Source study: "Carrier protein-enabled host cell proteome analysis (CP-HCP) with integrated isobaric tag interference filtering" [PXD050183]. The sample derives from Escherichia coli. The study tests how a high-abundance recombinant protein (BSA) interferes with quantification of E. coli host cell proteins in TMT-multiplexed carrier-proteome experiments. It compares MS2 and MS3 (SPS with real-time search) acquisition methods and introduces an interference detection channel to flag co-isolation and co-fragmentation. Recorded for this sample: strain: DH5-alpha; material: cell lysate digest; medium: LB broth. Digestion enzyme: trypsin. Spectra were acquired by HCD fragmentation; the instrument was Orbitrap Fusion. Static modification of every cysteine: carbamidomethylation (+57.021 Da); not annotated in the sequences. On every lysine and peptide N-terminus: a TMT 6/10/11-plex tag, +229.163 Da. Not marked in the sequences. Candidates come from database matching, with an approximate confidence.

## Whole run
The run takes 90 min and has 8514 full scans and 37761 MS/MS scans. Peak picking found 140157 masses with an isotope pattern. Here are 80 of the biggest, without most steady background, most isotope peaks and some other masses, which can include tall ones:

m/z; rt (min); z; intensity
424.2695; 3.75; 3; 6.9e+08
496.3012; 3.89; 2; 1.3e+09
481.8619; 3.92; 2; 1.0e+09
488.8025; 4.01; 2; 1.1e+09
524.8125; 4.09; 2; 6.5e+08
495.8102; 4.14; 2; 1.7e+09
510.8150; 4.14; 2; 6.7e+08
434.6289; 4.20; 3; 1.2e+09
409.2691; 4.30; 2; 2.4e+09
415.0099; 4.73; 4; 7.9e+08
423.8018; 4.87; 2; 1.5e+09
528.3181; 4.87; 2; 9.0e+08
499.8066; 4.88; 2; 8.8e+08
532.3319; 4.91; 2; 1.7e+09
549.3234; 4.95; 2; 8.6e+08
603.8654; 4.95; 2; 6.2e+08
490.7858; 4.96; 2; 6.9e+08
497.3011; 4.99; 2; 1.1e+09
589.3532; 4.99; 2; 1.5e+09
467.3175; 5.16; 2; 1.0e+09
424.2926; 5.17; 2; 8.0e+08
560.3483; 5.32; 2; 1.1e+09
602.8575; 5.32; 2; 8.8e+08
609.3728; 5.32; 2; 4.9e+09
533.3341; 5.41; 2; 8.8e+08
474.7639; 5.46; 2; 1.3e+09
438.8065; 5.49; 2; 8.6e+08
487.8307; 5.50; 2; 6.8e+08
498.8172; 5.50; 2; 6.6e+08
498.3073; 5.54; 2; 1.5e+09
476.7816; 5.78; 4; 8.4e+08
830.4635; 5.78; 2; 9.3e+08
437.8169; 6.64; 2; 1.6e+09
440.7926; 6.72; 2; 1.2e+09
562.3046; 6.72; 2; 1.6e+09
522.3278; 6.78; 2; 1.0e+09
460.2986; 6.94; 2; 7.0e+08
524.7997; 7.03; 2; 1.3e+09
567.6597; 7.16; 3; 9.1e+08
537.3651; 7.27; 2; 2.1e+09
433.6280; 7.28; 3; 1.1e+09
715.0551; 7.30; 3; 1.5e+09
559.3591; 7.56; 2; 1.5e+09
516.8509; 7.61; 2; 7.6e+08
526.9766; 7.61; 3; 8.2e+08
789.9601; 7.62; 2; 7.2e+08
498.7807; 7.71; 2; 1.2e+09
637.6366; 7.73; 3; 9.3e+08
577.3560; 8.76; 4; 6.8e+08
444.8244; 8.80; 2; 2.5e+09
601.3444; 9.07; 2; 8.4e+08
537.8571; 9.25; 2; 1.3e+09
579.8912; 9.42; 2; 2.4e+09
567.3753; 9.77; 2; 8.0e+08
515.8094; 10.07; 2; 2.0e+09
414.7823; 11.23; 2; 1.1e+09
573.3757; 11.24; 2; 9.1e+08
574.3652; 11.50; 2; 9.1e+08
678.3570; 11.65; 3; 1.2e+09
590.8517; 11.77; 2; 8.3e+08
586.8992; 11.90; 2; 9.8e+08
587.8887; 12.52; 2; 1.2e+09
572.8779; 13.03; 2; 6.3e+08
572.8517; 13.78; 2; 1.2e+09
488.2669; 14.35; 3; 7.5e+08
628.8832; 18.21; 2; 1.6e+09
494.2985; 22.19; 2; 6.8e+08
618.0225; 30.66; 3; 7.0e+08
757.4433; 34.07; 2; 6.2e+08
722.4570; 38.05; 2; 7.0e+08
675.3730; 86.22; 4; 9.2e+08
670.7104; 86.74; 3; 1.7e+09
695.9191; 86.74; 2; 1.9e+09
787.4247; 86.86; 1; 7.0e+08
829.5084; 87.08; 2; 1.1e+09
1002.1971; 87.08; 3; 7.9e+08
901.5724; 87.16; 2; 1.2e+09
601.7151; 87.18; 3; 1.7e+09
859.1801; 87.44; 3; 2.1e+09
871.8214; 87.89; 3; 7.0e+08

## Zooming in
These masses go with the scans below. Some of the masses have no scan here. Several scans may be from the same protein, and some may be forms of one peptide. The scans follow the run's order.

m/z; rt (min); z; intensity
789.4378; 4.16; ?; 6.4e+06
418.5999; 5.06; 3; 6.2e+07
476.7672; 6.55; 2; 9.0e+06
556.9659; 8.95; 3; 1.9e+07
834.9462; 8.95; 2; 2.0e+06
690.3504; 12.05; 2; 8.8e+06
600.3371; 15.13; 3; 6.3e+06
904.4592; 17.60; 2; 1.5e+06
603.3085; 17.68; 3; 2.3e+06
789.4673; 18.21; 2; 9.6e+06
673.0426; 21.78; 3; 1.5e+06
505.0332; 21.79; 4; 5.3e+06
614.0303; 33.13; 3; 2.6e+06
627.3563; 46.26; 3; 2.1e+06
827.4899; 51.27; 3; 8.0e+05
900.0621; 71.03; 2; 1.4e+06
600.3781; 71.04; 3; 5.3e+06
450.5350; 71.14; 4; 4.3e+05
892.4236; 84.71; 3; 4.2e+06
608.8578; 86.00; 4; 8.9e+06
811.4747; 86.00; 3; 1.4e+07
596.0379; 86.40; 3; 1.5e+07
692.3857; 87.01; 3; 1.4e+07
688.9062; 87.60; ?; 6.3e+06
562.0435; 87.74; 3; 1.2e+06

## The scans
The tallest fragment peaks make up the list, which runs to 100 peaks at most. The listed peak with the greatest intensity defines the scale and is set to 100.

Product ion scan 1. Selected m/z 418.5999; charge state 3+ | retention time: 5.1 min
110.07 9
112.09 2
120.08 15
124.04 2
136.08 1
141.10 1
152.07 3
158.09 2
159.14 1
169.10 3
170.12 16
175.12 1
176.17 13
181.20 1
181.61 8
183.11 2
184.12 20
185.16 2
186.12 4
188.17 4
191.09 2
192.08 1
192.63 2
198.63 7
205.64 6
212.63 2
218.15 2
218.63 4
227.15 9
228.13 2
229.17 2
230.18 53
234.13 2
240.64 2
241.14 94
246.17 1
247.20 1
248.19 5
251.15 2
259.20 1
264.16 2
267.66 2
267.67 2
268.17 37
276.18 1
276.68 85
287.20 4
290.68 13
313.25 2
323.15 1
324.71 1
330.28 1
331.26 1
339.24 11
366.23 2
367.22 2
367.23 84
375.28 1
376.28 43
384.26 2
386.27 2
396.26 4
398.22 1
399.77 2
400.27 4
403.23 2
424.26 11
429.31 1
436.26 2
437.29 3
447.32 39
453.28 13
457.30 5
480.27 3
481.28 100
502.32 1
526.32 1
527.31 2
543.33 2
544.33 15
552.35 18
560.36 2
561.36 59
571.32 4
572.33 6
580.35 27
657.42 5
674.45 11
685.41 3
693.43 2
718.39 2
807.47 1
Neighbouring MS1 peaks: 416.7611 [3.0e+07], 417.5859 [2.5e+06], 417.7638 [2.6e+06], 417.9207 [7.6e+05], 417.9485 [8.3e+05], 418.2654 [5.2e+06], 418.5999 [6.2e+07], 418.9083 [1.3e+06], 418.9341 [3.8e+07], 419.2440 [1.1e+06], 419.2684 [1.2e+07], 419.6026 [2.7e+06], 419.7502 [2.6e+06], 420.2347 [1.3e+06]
Peptide candidates:
1. HNVLNAK (confidence 98%)
Fragment assignments:
110.07,H immonium
184.12,b1++
241.14,b2++
290.68,b3++
339.24,a1+
367.23,b1+
376.28,y1+
429.31,y2-H2O+
447.32,y2+
453.28,a2+
481.28,b2+
544.33,y3-NH3+
552.35,a3+
561.36,y3+
580.35,b3+
657.42,y4-NH3+
674.45,y4+
693.43,b4+
807.47,b5+

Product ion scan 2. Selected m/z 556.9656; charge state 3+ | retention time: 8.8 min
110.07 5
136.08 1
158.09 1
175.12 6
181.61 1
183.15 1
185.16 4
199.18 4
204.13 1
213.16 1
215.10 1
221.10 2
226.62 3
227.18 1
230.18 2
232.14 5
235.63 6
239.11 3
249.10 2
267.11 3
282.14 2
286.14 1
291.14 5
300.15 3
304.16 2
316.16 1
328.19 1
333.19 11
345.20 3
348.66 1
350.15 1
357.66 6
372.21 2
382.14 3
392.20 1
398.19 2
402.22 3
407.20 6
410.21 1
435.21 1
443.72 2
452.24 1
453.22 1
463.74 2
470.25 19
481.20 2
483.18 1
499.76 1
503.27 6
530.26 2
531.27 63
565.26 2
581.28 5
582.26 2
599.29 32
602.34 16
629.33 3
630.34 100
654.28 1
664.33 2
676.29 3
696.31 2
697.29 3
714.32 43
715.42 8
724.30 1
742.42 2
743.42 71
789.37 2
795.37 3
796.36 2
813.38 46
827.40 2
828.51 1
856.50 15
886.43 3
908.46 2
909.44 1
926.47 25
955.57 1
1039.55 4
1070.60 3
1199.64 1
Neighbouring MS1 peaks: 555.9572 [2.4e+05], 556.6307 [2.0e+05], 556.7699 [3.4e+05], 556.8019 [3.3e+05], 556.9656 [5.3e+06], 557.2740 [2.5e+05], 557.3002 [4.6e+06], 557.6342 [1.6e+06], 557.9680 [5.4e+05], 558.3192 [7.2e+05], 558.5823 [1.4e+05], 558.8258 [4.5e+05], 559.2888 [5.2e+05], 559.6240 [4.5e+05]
Peptide candidates:
1. DGEVIIVDEHTGR (confidence 99%)
Fragment assignments:
110.07,H immonium
158.09,y1-NH3+
175.12,y1+
185.16,int(VI-CO)
199.18,int(II-CO)
213.16,int(VI)
215.10,int(VD)
221.10,int(HT-H2O)
226.62,y4-H2O++
227.18,int(II)
232.14,y2+
235.63,y4++
239.11,int(HT)
249.10,int(EH-H2O)
267.11,int(EH)
286.14,int(GEV)
291.14,y5-H2O++
300.15,y5++
316.16,y3-NH3+
328.19,int(IVD)
333.19,y3+
348.66,y6-H2O++
357.66,y6++
382.14,int(DEH)
398.19,y7-H2O++
407.20,y7++
452.24,y4-H2O+
453.22,y4-NH3+
463.74,y8++
470.25,y4+
481.20,int(VDEH)
483.18,int(DEHT)
581.28,y5-H2O+
599.29,y5+
630.34,b4+
696.31,y6-H2O+
697.29,y6-NH3+
714.32,y6+
743.42,b5+
795.37,y7-H2O+
796.36,y7-NH3+
813.38,y7+
856.50,b6+
908.46,y8-H2O+
909.44,y8-NH3+
926.47,y8+
955.57,b7+
1039.55,y9+
1070.60,b8+
1199.64,b9+

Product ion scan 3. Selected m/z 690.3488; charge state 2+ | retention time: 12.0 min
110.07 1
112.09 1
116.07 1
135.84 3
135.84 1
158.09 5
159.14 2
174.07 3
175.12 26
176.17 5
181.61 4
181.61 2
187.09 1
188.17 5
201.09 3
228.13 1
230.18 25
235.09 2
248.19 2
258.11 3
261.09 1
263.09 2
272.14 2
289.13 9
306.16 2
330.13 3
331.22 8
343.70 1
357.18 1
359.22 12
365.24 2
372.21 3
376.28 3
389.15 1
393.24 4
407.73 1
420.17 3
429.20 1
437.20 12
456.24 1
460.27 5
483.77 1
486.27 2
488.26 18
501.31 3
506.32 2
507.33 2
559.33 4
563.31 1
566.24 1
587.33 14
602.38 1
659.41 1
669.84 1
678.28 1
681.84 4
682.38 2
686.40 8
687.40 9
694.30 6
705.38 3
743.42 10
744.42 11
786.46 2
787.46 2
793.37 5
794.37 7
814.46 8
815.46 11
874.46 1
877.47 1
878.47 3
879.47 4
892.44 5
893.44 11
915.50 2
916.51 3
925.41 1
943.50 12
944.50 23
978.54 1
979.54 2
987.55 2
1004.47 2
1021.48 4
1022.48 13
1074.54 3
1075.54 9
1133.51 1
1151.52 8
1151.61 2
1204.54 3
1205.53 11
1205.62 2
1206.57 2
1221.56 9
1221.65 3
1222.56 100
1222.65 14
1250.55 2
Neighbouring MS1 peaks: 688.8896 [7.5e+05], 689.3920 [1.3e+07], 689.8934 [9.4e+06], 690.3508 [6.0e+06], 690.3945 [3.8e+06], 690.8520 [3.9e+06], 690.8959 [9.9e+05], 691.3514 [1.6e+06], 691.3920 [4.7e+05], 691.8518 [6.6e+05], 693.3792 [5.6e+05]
Peptide candidates:
1. EEVVGAEMMR (confidence 99%)
Fragment assignments:
112.09,R-NH3 immonium
158.09,y1-NH3+
175.12,y1+
228.13,int(VGA)
258.11,int(GAE)
289.13,y2-NH3+
306.16,y2+
331.22,a1+
357.18,int(VGAE)
359.22,b1+
389.15,int(GAEM)
420.17,y3-NH3+
437.20,y3+
460.27,a2+
488.26,b2+
559.33,a3+
566.24,y4+
587.33,b3+
681.84,precursor-NH3++
686.40,b4+
694.30,y6+
743.42,b5+
786.46,a6+
793.37,y7+
814.46,b6+
892.44,y8+
915.50,a7+
943.50,b7+
1004.47,y9-NH3+
1021.48,y9+
1074.54,b8+

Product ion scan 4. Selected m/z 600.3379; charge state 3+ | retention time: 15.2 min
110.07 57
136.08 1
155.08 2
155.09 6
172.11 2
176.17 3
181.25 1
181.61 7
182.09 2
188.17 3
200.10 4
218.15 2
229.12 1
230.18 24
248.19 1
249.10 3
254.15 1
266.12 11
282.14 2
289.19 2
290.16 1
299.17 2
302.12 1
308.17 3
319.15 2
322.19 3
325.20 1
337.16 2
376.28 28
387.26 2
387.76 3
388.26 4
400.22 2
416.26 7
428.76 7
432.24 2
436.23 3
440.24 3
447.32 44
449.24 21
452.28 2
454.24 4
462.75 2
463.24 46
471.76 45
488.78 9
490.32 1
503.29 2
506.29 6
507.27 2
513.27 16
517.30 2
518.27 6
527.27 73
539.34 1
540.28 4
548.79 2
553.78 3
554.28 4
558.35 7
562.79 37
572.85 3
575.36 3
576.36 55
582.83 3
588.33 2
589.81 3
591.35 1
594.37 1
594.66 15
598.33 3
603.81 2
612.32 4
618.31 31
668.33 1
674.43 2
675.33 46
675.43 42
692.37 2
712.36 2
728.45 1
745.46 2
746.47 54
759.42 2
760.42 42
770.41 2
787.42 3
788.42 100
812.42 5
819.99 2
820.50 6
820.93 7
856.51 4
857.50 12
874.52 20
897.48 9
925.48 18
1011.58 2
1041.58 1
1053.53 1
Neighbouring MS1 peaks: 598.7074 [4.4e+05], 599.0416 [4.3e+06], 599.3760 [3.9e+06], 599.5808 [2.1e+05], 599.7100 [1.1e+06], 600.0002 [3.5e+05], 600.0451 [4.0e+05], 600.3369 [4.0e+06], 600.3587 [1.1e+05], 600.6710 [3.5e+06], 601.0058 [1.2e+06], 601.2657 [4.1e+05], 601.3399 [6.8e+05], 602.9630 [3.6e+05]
Peptide candidates:
1. WSDGLHQAVEAK (confidence 99%)
Fragment assignments:
110.07,H immonium
172.11,int(QA-CO)
200.10,int(QA)
229.12,int(VE)
266.12,int(HQ)
299.17,int(QAV)
308.17,int(GLH)
337.16,int(HQA)
376.28,y1+
388.26,a1+
416.26,b1+
428.76,y6-H2O++
436.23,int(GLHQ)
447.32,y2+
454.24,b6-H2O++
463.24,b6++
503.29,b2+
506.29,y7++
518.27,b7-H2O++
527.27,b7++
553.78,b8-H2O++
554.28,b8-NH3++
558.35,y3-H2O+
562.79,b8++
576.36,y3+
582.83,y9-NH3++
591.35,y9++
594.66,precursor-NH3+++
603.81,b9-NH3++
612.32,b9++
618.31,b3+
668.33,b10-NH3++
675.33,b4+
675.43,y4+
712.36,b11++
728.45,y5-H2O+
746.47,y5+
760.42,a5+
770.41,b5-H2O+
788.42,b5+
856.51,y6-H2O+
857.50,y6-NH3+
874.52,y6+
897.48,a6+
925.48,b6+
1011.58,y7+
1053.53,b7+

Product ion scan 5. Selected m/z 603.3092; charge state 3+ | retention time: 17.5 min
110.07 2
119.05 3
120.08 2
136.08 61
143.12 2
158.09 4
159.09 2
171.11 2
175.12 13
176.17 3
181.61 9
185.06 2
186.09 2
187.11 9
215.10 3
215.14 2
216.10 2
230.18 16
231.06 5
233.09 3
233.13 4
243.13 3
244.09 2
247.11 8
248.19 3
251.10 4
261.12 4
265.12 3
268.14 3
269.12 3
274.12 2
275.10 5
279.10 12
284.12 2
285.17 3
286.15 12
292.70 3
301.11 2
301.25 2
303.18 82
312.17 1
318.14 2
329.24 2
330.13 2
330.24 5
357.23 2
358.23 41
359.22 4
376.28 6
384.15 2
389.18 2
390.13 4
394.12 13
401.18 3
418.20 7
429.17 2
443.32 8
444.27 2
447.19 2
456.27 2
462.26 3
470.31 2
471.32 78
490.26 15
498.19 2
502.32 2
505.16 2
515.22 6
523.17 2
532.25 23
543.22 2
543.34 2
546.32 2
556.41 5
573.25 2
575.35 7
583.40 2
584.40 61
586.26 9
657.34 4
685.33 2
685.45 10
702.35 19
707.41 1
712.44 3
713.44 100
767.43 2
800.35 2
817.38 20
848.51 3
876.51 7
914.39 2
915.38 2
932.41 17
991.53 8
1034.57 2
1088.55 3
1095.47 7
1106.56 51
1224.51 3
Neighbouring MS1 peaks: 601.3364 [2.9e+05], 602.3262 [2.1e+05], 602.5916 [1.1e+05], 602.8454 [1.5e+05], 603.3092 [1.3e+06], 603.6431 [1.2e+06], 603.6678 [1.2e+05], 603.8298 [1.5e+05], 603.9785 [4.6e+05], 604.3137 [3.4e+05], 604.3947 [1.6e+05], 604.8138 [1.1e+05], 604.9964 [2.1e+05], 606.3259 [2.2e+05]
Peptide candidates:
1. QLLEYDDVANDQR (confidence 99%)
Fragment assignments:
136.08,Y immonium
143.12,int(VA-CO)
158.09,y1-NH3+
171.11,int(VA)
175.12,y1+
186.09,int(AN)
187.11,int(DV-CO)
215.10,int(DV)
215.14,int(LE-CO)
216.10,int(DQ-CO)
231.06,int(DD)
243.13,int(LE)
244.09,int(DQ)
251.10,int(YD-CO)
279.10,int(YD)
285.17,y2-H2O+
286.15,y2-NH3+
301.11,int(AND)
303.18,y2+
330.13,int(DDV)
394.12,int(YDD)
401.18,y3-NH3+
418.20,y3+
429.17,int(ANDQ)
515.22,y4-NH3+
523.17,int(EYDD)
532.25,y4+
556.41,a3+
584.40,b3+
586.26,y5-NH3+
685.33,y6-NH3+
685.45,a4+
702.35,y6+
713.44,b4+
800.35,y7-NH3+
817.38,y7+
876.51,b5+
914.39,y8-H2O+
915.38,y8-NH3+
932.41,y8+
991.53,b6+
1088.55,b7-H2O+
1095.47,y9+
1106.56,b7+
1224.51,y10+

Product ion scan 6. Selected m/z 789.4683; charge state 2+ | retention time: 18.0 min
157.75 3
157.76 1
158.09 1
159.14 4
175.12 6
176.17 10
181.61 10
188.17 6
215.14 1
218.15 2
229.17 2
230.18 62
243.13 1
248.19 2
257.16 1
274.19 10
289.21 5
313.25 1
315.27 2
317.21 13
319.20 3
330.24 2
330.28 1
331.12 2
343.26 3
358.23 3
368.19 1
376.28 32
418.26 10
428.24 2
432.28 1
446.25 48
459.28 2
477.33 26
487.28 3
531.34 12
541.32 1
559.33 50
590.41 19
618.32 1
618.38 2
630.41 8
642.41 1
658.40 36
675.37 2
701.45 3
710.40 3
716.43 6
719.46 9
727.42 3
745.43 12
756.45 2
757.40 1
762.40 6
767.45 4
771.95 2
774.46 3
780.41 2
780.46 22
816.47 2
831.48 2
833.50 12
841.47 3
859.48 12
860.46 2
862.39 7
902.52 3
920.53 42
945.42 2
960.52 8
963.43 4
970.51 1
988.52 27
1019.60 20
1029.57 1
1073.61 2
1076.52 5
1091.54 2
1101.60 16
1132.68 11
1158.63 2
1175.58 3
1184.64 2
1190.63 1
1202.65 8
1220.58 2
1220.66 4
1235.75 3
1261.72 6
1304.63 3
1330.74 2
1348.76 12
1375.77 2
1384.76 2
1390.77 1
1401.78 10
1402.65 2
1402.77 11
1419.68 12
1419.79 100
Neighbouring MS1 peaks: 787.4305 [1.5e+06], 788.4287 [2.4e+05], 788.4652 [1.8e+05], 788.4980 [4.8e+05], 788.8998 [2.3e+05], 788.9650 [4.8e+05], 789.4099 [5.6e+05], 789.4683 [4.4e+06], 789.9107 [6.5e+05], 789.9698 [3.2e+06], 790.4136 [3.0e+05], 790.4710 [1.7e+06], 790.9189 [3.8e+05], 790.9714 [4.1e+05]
Peptide candidates:
1. SELVSNELTK (confidence 99%)
Fragment assignments:
215.14,int(LT)
243.13,int(EL)
289.21,a1+
317.21,b1+
331.12,int(SNE)
376.28,y1+
418.26,a2+
428.24,b2-H2O+
446.25,b2+
477.33,y2+
531.34,a3+
541.32,b3-H2O+
559.33,b3+
590.41,y3+
630.41,a4+
658.40,b4+
701.45,y4-H2O+
719.46,y4+
727.42,b5-H2O+
745.43,b5+
780.46,precursor-H2O++
816.47,y5-NH3+
831.48,a6+
833.50,y5+
841.47,b6-H2O+
859.48,b6+
902.52,y6-H2O+
920.53,y6+
960.52,a7+
970.51,b7-H2O+
988.52,b7+
1019.60,y7+
1073.61,a8+
1101.60,b8+
1132.68,y8+
1184.64,b9-H2O+
1202.65,b9+
1261.72,y9+

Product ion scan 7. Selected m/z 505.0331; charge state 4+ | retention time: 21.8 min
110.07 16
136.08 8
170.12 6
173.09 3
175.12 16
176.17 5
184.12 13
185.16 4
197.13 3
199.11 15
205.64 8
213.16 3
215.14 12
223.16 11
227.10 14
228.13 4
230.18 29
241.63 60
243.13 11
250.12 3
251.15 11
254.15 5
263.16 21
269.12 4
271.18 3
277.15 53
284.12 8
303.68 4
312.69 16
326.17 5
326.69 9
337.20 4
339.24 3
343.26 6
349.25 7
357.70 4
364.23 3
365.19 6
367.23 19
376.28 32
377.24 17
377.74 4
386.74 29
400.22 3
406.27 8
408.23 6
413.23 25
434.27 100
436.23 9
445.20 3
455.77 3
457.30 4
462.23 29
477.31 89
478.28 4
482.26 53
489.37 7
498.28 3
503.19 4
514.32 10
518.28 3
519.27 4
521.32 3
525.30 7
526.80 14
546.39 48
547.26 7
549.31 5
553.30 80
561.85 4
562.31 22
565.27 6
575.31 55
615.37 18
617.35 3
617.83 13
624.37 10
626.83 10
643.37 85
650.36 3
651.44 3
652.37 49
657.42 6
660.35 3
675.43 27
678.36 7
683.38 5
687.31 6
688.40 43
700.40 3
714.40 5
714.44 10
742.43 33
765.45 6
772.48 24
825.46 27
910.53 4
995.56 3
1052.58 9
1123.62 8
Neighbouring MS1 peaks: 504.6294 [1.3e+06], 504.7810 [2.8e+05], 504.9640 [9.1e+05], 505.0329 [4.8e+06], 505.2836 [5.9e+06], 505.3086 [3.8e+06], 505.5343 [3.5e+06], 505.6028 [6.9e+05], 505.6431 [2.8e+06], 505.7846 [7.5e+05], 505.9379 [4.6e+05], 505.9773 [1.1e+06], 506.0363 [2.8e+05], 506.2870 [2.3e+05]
Peptide candidates:
1. HDAVLEAGGLHIIGTER (confidence 99%)
Fragment assignments:
110.07,H immonium
175.12,y1+
185.16,int(VL-CO)
213.16,int(VL)
215.14,int(LE-CO)
223.16,int(LH-CO)
228.13,int(GGL)
241.63,b2++
243.13,int(LE)
251.15,int(LH)
277.15,b3++
326.69,b4++
364.23,int(LHI)
365.19,int(GGLH)
413.23,y7++
445.20,y4-NH3+
462.23,y4+
498.28,y9++
518.28,y10-NH3++
526.80,y10++
562.31,y11++
575.31,y5+
617.83,y12-H2O++
626.83,y12++
652.37,b4+
683.38,y13++
688.40,y6+
765.45,b5+
825.46,y7+
995.56,y9+
1052.58,y10+
1123.62,y11+

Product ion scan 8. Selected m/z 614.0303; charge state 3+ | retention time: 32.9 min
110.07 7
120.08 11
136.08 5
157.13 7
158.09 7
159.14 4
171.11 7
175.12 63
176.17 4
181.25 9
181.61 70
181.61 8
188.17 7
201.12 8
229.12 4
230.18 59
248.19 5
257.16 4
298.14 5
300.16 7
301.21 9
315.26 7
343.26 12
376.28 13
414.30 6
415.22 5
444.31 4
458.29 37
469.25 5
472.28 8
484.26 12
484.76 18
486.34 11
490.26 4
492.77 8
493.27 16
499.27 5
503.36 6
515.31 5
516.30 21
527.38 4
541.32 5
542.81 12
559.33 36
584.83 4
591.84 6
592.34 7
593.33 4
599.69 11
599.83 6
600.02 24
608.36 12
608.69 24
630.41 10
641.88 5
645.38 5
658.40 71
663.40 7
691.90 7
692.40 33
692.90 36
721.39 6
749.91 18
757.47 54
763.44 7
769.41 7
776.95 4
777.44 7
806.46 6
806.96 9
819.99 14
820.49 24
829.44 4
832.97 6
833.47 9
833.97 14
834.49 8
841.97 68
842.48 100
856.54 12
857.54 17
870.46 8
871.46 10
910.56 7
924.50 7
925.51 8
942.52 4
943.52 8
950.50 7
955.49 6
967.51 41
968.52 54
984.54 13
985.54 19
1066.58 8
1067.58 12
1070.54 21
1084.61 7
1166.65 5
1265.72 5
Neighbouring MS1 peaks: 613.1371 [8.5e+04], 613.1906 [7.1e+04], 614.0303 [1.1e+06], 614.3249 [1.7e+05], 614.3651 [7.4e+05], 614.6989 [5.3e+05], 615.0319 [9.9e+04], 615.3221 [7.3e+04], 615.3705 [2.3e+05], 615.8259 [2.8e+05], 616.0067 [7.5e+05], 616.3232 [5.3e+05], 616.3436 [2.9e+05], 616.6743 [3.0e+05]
Peptide candidates:
1. LDTVVVPTNRPMIR (confidence 99%)
Fragment assignments:
158.09,y1-NH3+
175.12,y1+
315.26,a1+
343.26,b1+
415.22,int(DTVV)
458.29,b2+
469.25,int(PTNR)
484.26,y8-NH3++
492.77,y8++
499.27,y4-NH3+
516.30,y4+
541.32,b3-H2O+
559.33,b3+
591.84,y10++
592.34,y10++ isotope
608.36,precursor-NH3+++
608.69,precursor-NH3+++ isotope
630.41,a4+
658.40,b4+
691.90,y12++
757.47,b5+
769.41,y6-NH3+
776.95,b12++
777.44,b12++ isotope
833.47,b13++
833.97,b13++ isotope
856.54,b6+
870.46,y7-NH3+
967.51,y8-NH3+
984.54,y8+
1066.58,y9-NH3+

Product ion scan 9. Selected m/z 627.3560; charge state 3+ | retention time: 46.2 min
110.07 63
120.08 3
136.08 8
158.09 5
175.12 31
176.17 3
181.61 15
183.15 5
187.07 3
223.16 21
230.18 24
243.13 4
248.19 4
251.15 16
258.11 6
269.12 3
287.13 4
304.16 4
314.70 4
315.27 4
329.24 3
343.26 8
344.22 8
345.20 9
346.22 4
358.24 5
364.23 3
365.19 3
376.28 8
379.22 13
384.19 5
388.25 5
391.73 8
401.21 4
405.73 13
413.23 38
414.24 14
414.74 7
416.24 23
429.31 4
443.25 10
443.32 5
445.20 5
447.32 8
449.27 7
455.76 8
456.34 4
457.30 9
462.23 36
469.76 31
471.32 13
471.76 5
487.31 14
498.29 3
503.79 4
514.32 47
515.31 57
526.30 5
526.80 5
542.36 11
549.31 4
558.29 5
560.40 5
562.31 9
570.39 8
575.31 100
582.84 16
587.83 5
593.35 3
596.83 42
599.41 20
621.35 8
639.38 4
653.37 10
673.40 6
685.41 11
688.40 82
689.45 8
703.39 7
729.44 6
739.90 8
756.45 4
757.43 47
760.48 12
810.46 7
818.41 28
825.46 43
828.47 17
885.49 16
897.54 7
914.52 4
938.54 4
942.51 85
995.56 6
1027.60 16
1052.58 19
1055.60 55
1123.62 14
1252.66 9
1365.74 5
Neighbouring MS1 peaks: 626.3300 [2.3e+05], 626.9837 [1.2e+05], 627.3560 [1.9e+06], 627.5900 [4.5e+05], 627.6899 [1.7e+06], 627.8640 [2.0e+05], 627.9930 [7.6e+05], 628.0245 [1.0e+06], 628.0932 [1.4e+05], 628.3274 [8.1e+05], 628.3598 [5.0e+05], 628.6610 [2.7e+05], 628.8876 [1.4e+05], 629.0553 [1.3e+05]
Compared with scan 7, this peptide measures about 137.06 Da lighter. The peaks in common include that scan's y7+, y7++, y9+, y9++, y10+, y10++, y11+ and y11++. Shifted by that mass: that scan's b4+ to 515.31 (b3+ here).
Peptide candidates:
1. DAVLEAGGLHIIGTER (confidence 99%)
Fragment assignments:
110.07,H immonium
158.09,y1-NH3+
175.12,y1+
223.16,int(LH-CO)
243.13,int(LE)
251.15,int(LH)
258.11,int(EAG)
287.13,y2-NH3+
304.16,y2+
364.23,int(LHI)
365.19,int(GGLH)
413.23,y7++
445.20,y4-NH3+
462.23,y4+
487.31,a3+
498.29,y9++
515.31,b3+
526.80,y10++
558.29,y5-NH3+
562.31,y11++
575.31,y5+
587.83,b10-H2O++
596.83,b10++
621.35,precursor-H2O+++
653.37,b11++
688.40,y6+
757.43,b5+
810.46,b6-H2O+
825.46,y7+
828.47,b6+
885.49,b7+
914.52,a8+
938.54,y8+
942.51,b8+
995.56,y9+
1027.60,a9+
1052.58,y10+
1055.60,b9+
1123.62,y11+
1252.66,y12+
1365.74,y13+

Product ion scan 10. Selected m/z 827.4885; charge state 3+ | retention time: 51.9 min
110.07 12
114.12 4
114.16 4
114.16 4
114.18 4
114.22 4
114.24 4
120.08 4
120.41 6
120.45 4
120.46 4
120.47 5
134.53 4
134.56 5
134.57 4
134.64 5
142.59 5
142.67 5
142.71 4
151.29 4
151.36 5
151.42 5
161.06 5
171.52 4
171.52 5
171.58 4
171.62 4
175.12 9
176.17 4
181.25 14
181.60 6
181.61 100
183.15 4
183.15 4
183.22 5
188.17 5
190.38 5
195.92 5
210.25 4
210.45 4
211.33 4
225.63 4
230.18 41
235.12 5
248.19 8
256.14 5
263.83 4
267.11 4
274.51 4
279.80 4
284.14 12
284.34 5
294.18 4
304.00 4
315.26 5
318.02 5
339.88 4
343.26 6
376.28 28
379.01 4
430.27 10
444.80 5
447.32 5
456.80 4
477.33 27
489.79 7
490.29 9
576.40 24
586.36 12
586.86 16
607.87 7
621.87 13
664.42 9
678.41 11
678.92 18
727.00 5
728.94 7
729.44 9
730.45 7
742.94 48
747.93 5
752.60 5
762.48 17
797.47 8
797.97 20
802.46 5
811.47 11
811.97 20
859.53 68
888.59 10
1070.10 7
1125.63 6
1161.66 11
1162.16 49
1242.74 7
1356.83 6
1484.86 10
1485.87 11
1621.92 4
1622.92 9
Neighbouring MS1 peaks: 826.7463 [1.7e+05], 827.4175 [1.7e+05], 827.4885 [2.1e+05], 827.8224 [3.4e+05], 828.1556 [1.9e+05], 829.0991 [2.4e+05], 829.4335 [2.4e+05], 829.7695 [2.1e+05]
Peptide candidates:
1. LGMKPGEAIEHPWVTK (confidence 99%)
Fragment assignments:
110.07,H immonium
315.26,a1+
343.26,b1+
376.28,y1+
430.27,y5++
444.80,b4++
477.33,y2+
489.79,y6-H2O++
490.29,y6-NH3++
576.40,y3+
586.36,b7++
586.86,b7++ isotope
621.87,b8++
678.41,b9++
678.92,b9++ isotope
742.94,b10++
762.48,y4+
802.46,b11-H2O++
811.47,b11++
811.97,b11++ isotope
859.53,y5+
888.59,b4+
1125.63,y7+
1242.74,b8+
1484.86,b10+
1485.87,b10+ isotope
1621.92,b11+

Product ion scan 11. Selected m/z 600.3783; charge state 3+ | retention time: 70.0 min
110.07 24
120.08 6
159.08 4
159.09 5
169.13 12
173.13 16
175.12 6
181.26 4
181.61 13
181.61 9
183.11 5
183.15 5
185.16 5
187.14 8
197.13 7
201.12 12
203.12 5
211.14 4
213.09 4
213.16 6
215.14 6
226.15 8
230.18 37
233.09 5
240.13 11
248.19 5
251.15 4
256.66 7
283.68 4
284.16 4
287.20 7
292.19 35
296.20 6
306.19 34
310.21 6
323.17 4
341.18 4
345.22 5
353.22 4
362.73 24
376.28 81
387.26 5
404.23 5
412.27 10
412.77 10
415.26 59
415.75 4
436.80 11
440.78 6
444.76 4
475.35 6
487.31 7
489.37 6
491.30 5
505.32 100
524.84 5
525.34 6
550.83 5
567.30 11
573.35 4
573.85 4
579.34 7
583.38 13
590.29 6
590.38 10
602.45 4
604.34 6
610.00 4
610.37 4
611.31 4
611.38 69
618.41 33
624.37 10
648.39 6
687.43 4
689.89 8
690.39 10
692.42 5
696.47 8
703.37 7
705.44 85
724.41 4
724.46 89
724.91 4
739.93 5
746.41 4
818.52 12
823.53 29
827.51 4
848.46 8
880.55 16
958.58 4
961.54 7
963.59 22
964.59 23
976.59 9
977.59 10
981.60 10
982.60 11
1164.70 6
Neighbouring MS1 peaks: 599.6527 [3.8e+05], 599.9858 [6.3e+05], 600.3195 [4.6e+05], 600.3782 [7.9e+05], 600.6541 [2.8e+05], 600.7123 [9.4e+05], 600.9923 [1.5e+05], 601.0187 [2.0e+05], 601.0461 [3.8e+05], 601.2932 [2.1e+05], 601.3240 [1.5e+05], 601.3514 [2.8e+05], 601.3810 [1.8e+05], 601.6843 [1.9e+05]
Peptide candidates:
1. GQPVLVGTISIEK (confidence 99%)
Fragment assignments:
159.08,int(GT)
169.13,int(PV-CO)
173.13,int(IS-CO)
183.11,int(IS-H2O)
185.16,int(VL-CO)
187.14,int(TI-CO)
197.13,int(PV)
201.12,int(IS)
213.16,int(VL)
215.14,int(TI)
287.20,b1+
310.21,int(PVL)
376.28,y1+
387.26,a2+
415.26,b2+
487.31,y2-H2O+
505.32,y2+
583.38,a4+
611.38,b4+
618.41,y3+
687.43,y4-H2O+
696.47,a5+
705.44,y4+
724.46,b5+
818.52,y5+
823.53,b6+
880.55,b7+
958.58,y7-H2O+
963.59,b8-H2O+
964.59,b8-H2O+ isotope
976.59,y7+
977.59,y7+ isotope
981.60,b8+
982.60,b8+ isotope
1164.70,b10-NH3+
Further peaks fit a co-eluting peptide: CTLPFLHIADATGR [z=3] - y1+ 175.12, y4+ 404.23, b3+ 604.34, b5+ 848.46, b6+ 961.54

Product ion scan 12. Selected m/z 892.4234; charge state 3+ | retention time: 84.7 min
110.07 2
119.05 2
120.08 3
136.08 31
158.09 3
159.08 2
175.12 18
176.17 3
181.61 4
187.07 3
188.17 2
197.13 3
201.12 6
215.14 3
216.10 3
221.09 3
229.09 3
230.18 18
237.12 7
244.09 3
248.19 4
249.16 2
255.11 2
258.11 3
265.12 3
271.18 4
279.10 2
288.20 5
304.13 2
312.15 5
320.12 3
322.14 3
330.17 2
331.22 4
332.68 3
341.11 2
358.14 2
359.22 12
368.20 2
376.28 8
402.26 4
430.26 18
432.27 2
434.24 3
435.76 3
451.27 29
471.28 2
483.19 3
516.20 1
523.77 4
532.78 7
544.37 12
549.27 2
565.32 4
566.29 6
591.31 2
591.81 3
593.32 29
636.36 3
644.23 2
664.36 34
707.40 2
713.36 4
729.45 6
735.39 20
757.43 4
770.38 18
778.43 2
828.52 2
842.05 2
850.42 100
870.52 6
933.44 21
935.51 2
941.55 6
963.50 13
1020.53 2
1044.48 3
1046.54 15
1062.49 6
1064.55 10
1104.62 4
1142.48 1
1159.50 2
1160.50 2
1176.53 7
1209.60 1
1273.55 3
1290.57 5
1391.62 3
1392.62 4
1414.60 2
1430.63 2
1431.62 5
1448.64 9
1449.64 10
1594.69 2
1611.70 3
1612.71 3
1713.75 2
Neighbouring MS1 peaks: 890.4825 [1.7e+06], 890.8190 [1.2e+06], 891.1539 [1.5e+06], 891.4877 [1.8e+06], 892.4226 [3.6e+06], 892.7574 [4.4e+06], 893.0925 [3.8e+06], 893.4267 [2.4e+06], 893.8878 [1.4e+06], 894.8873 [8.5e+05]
Peptide candidates:
1. EAYAADITYGTNNEYGFDYLR (confidence 99%)
Fragment assignments:
120.08,F immonium
136.08,Y immonium
158.09,y1-NH3+
159.08,int(GT)
175.12,y1+
187.07,int(AD)
197.13,int(IT-H2O)
215.14,int(IT)
216.10,int(TN)
221.09,int(YG)
229.09,int(NN)
237.12,int(TY-CO)
244.09,int(NE)
258.11,int(AAD)
265.12,int(TY)
271.18,y2-NH3+
279.10,int(DY)
288.20,y2+
304.13,int(TYG-H2O)
312.15,int(DIT-H2O)
320.12,int(GFD)
322.14,int(TYG)
330.17,int(DIT)
358.14,int(NNE)
434.24,y3-NH3+
451.27,y3+
483.19,int(YGFD)
549.27,y4-NH3+
566.29,y4+
664.36,b4+
713.36,y5+
735.39,b5+
770.38,y6+
850.42,b6+
933.44,y7+
963.50,b7+
1044.48,y8-H2O+
1046.54,b8-H2O+
1062.49,y8+
1064.55,b8+
1159.50,y9-NH3+
1160.50,y9-NH3+ isotope
1176.53,y9+
1209.60,b9-H2O+
1273.55,y10-NH3+
1290.57,y10+
1391.62,y11+
1392.62,y11+ isotope
1430.63,y12-H2O+
1431.62,y12-NH3+
1448.64,y12+
1449.64,y12+ isotope
1594.69,y13-NH3+
1611.70,y13+
1612.71,y13+ isotope

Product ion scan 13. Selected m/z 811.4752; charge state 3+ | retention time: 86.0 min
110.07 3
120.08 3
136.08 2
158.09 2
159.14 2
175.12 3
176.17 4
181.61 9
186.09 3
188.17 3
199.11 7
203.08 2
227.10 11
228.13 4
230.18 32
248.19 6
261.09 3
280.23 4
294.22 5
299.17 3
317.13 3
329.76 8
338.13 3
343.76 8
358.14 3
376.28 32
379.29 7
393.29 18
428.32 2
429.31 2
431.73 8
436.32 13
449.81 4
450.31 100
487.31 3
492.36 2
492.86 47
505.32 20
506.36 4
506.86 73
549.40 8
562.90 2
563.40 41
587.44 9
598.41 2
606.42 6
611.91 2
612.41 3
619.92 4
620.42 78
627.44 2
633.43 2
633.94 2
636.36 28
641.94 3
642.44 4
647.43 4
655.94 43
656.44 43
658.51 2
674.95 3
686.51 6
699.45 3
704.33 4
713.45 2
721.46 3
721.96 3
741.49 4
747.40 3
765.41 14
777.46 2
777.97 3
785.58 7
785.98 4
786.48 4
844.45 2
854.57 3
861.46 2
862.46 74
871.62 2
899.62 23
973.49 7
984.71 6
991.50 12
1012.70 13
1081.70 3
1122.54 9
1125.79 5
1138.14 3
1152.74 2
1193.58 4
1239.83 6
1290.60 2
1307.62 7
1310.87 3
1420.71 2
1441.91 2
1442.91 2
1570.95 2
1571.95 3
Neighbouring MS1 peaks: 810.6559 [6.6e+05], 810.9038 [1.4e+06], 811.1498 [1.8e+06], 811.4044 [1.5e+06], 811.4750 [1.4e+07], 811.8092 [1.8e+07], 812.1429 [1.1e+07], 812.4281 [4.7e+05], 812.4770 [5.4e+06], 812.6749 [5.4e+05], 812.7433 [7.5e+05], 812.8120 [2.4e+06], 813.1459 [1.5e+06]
Peptide candidates:
1. KVVNIINAMEPEMEK (confidence 99%)
Fragment assignments:
158.09,int(NA-CO)
186.09,int(NA)
199.11,int(EP-CO)
203.08,int(AM)
227.10,int(EP)
228.13,int(NI)
261.09,int(ME)
294.22,b1++
343.76,b2++
376.28,y1+
393.29,b3++
431.73,y5++
450.31,b4++
487.31,y2-H2O+
505.32,y2+
506.86,b5++
563.40,b6++
587.44,b1+
611.91,b7-NH3++
612.41,b7-NH3++ isotope
620.42,b7++
636.36,y3+
647.43,b8-NH3++
655.94,b8++
656.44,b8++ isotope
658.51,a2+
686.51,b2+
721.46,b9++
721.96,b9++ isotope
747.40,y4-H2O+
765.41,y4+
777.46,b10-NH3++
777.97,b10-NH3++ isotope
785.58,b3+
785.98,b10++
786.48,b10++ isotope
844.45,y5-H2O+
862.46,y5+
871.62,a4+
899.62,b4+
973.49,y6-H2O+
984.71,a5+
991.50,y6+
1012.70,b5+
1122.54,y7+
1125.79,b6+
1193.58,y8+
1239.83,b7+
1290.60,y9-NH3+
1307.62,y9+
1310.87,b8+
1420.71,y10+
1441.91,b9+
1442.91,b9+ isotope
1570.95,b10+
1571.95,b10+ isotope

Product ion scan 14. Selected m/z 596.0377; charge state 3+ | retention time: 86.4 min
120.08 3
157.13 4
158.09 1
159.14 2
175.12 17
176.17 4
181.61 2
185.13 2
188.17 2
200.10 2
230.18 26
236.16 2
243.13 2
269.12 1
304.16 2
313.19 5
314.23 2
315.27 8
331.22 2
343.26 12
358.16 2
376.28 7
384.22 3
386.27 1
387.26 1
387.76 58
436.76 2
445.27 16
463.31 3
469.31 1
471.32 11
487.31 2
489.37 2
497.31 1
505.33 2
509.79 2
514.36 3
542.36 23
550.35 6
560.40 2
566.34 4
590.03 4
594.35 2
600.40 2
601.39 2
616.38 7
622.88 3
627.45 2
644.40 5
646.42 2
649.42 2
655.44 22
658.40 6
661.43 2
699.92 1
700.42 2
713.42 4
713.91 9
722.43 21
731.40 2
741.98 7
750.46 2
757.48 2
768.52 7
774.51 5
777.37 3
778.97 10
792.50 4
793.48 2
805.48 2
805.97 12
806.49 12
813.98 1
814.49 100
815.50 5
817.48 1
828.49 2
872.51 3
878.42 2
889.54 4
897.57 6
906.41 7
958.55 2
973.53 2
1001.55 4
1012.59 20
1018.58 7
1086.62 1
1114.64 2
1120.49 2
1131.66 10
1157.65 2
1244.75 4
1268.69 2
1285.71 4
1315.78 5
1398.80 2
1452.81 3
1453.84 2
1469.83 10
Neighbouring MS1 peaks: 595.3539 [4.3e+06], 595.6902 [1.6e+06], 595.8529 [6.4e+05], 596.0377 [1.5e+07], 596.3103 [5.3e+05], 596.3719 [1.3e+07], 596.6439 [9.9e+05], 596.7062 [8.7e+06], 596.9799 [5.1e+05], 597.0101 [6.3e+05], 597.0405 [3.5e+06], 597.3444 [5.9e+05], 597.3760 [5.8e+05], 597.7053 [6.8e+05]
Peptide candidates:
1. IQAIIEDIKER (confidence 99%)
Fragment assignments:
157.13,int(AI-CO)
158.09,y1-NH3+
175.12,y1+
185.13,int(AI)
200.10,int(QA)
243.13,int(IE)
304.16,y2+
313.19,int(QAI)
315.27,a1+
331.22,y3++
343.26,b1+
358.16,int(IED)
387.76,y4++
436.76,y5-NH3++
445.27,y5++
471.32,b2+
487.31,int(KE)
509.79,y6++
514.36,a3+
542.36,b3+
566.34,y7++
590.03,precursor-H2O+++
600.40,int(IKE)
622.88,y8++
627.45,a4+
644.40,y3-NH3+
655.44,b4+
658.40,y9++
661.43,y3+
713.42,y10-H2O++
713.91,y10-NH3++
722.43,y10++
741.98,b9++
757.48,y4-NH3+
768.52,b5+
774.51,y4+
806.49,b10++
872.51,y5-NH3+
889.54,y5+
897.57,b6+
1001.55,y6-NH3+
1012.59,b7+
1018.58,y6+
1114.64,y7-NH3+
1131.66,y7+
1244.75,y8+
1315.78,y9+

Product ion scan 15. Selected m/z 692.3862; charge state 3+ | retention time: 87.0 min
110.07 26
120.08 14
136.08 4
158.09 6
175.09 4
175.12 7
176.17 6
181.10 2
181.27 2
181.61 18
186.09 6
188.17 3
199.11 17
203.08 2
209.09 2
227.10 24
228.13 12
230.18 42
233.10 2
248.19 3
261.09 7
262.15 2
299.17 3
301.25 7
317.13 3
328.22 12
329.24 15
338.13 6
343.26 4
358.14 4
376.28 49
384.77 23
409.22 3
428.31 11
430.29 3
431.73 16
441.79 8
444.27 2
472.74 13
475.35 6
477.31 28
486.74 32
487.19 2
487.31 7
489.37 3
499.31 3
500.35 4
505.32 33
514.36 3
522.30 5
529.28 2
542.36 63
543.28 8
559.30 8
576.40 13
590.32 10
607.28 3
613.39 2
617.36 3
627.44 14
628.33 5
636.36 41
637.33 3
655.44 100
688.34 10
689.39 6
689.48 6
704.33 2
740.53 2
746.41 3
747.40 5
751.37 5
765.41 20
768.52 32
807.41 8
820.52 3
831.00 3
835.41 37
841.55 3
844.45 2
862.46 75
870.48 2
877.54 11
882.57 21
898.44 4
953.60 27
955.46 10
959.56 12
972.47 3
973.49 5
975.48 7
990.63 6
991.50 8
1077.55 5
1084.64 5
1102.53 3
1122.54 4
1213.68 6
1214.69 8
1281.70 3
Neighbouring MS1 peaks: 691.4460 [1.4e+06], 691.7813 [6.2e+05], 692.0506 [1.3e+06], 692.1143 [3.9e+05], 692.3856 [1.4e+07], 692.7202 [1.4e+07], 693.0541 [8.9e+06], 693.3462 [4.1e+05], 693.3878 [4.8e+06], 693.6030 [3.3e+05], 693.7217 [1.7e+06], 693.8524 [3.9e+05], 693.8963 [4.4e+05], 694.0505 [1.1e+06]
Compared with scan 13, this peptide measures about 357.27 Da lighter. Shared peaks include scan 13's y1+, y2+, y3+, y4+, y5+, y5++, y6+ and y7+. Shifted by that mass: that scan's b2+ to 329.24 (b1+ here), b3+ to 428.31 (b2+ here), b4+ to 542.36 (b3+ here), b5+ to 655.44 (b4+ here), b6+ to 768.52 (b5+ here).
Peptide candidates:
1. VVNIINAMEPEMEK (confidence 99%)
Fragment assignments:
158.09,int(NA-CO)
175.09,int(AM-CO)
186.09,int(NA)
199.11,int(EP-CO)
203.08,int(AM)
209.09,int(EP-H2O)
227.10,int(EP)
228.13,int(NI)
233.10,int(ME-CO)
261.09,int(ME)
299.17,int(INA)
301.25,a1+
317.13,int(NAM)
329.24,b1+
358.14,int(MEP)
376.28,y1+
428.31,b2+
431.73,y5++
487.19,int(MEPE)
487.31,y2-H2O+
505.32,y2+
514.36,a3+
542.36,b3+
627.44,a4+
636.36,y3+
655.44,b4+
740.53,a5+
747.40,y4-H2O+
765.41,y4+
768.52,b5+
844.45,y5-H2O+
862.46,y5+
882.57,b6+
953.60,b7+
973.49,y6-H2O+
991.50,y6+
1084.64,b8+
1122.54,y7+
1213.68,b9+
1214.69,b9+ isotope

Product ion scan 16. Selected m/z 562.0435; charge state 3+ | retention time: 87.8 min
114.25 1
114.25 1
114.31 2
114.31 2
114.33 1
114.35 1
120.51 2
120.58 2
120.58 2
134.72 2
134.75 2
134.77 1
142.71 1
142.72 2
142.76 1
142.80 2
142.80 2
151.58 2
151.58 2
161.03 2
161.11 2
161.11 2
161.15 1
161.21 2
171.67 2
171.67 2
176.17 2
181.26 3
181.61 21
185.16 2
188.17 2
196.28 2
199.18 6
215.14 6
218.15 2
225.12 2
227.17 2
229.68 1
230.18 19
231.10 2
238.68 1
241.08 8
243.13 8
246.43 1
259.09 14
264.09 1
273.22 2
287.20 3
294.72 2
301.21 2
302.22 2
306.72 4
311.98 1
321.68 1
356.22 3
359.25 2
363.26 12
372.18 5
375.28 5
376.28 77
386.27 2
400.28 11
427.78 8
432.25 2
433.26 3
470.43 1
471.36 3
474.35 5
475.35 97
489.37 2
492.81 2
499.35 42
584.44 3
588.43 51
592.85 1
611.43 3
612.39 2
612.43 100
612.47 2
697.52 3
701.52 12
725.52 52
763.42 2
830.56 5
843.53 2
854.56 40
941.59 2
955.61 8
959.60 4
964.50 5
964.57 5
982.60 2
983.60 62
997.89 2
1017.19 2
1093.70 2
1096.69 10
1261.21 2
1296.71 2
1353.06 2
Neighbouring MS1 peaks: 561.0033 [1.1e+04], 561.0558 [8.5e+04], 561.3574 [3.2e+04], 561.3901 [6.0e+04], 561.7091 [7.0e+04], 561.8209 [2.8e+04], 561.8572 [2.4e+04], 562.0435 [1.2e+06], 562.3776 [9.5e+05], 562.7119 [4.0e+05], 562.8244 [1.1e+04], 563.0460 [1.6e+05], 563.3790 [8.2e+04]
Peptide candidates:
1. GLVLIEELLVK (confidence 99%)
Fragment assignments:
287.20,b1+
294.72,y3++
359.25,y1-NH3+
376.28,y1+
400.28,b2+
471.36,a3+
475.35,y2+
499.35,b3+
584.44,a4+
588.43,y3+
612.43,b4+
697.52,a5+
701.52,y4+
725.52,b5+
830.56,y5+
854.56,b6+
941.59,y6-H2O+
955.61,a7+
959.60,y6+
983.60,b7+
1096.69,b8+

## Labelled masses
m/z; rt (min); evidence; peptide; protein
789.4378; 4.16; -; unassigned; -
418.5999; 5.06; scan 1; HNVLNAK; secA
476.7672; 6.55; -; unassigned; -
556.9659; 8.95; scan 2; DGEVIIVDEHTGR; secA
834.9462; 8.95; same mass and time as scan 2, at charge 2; DGEVIIVDEHTGR; secA
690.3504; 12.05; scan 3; EEVVGAEMMR; secA
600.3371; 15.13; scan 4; WSDGLHQAVEAK; secA
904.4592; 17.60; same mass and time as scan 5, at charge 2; QLLEYDDVANDQR; secA
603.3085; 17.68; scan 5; QLLEYDDVANDQR; secA
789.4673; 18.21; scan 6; SELVSNELTK; secA
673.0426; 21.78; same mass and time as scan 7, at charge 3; HDAVLEAGGLHIIGTER; secA
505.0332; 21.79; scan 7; HDAVLEAGGLHIIGTER; secA
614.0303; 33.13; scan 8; LDTVVVPTNRPMIR; secA
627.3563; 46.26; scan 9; DAVLEAGGLHIIGTER; secA
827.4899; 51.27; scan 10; LGMKPGEAIEHPWVTK; secA
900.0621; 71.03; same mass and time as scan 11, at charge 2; GQPVLVGTISIEK; secA
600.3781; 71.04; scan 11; GQPVLVGTISIEK; secA
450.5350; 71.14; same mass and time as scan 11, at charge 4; GQPVLVGTISIEK; secA
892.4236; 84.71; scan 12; EAYAADITYGTNNEYGFDYLR; secA
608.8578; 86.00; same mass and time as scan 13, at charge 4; KVVNIINAMEPEMEK; secA
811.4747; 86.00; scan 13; KVVNIINAMEPEMEK; secA
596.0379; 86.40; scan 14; IQAIIEDIKER; secA
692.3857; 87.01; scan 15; VVNIINAMEPEMEK; secA
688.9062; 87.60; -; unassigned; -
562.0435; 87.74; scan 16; GLVLIEELLVK; secA

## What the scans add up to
- Scans 1, 2, 3, 4, 5, 6, 7, 8, 9, 10, 11, 12, 13, 14, 15 and 16: 16 peptides of Protein translocase subunit SecA (secA, P10408). These scans cover residues 23-37, 168-188, 278-288, 330-342, 349-360, 407-420, 435-445, 449-471, 476-482, 545-561, 610-625, 644-656 and 751-760 of its 901 residues.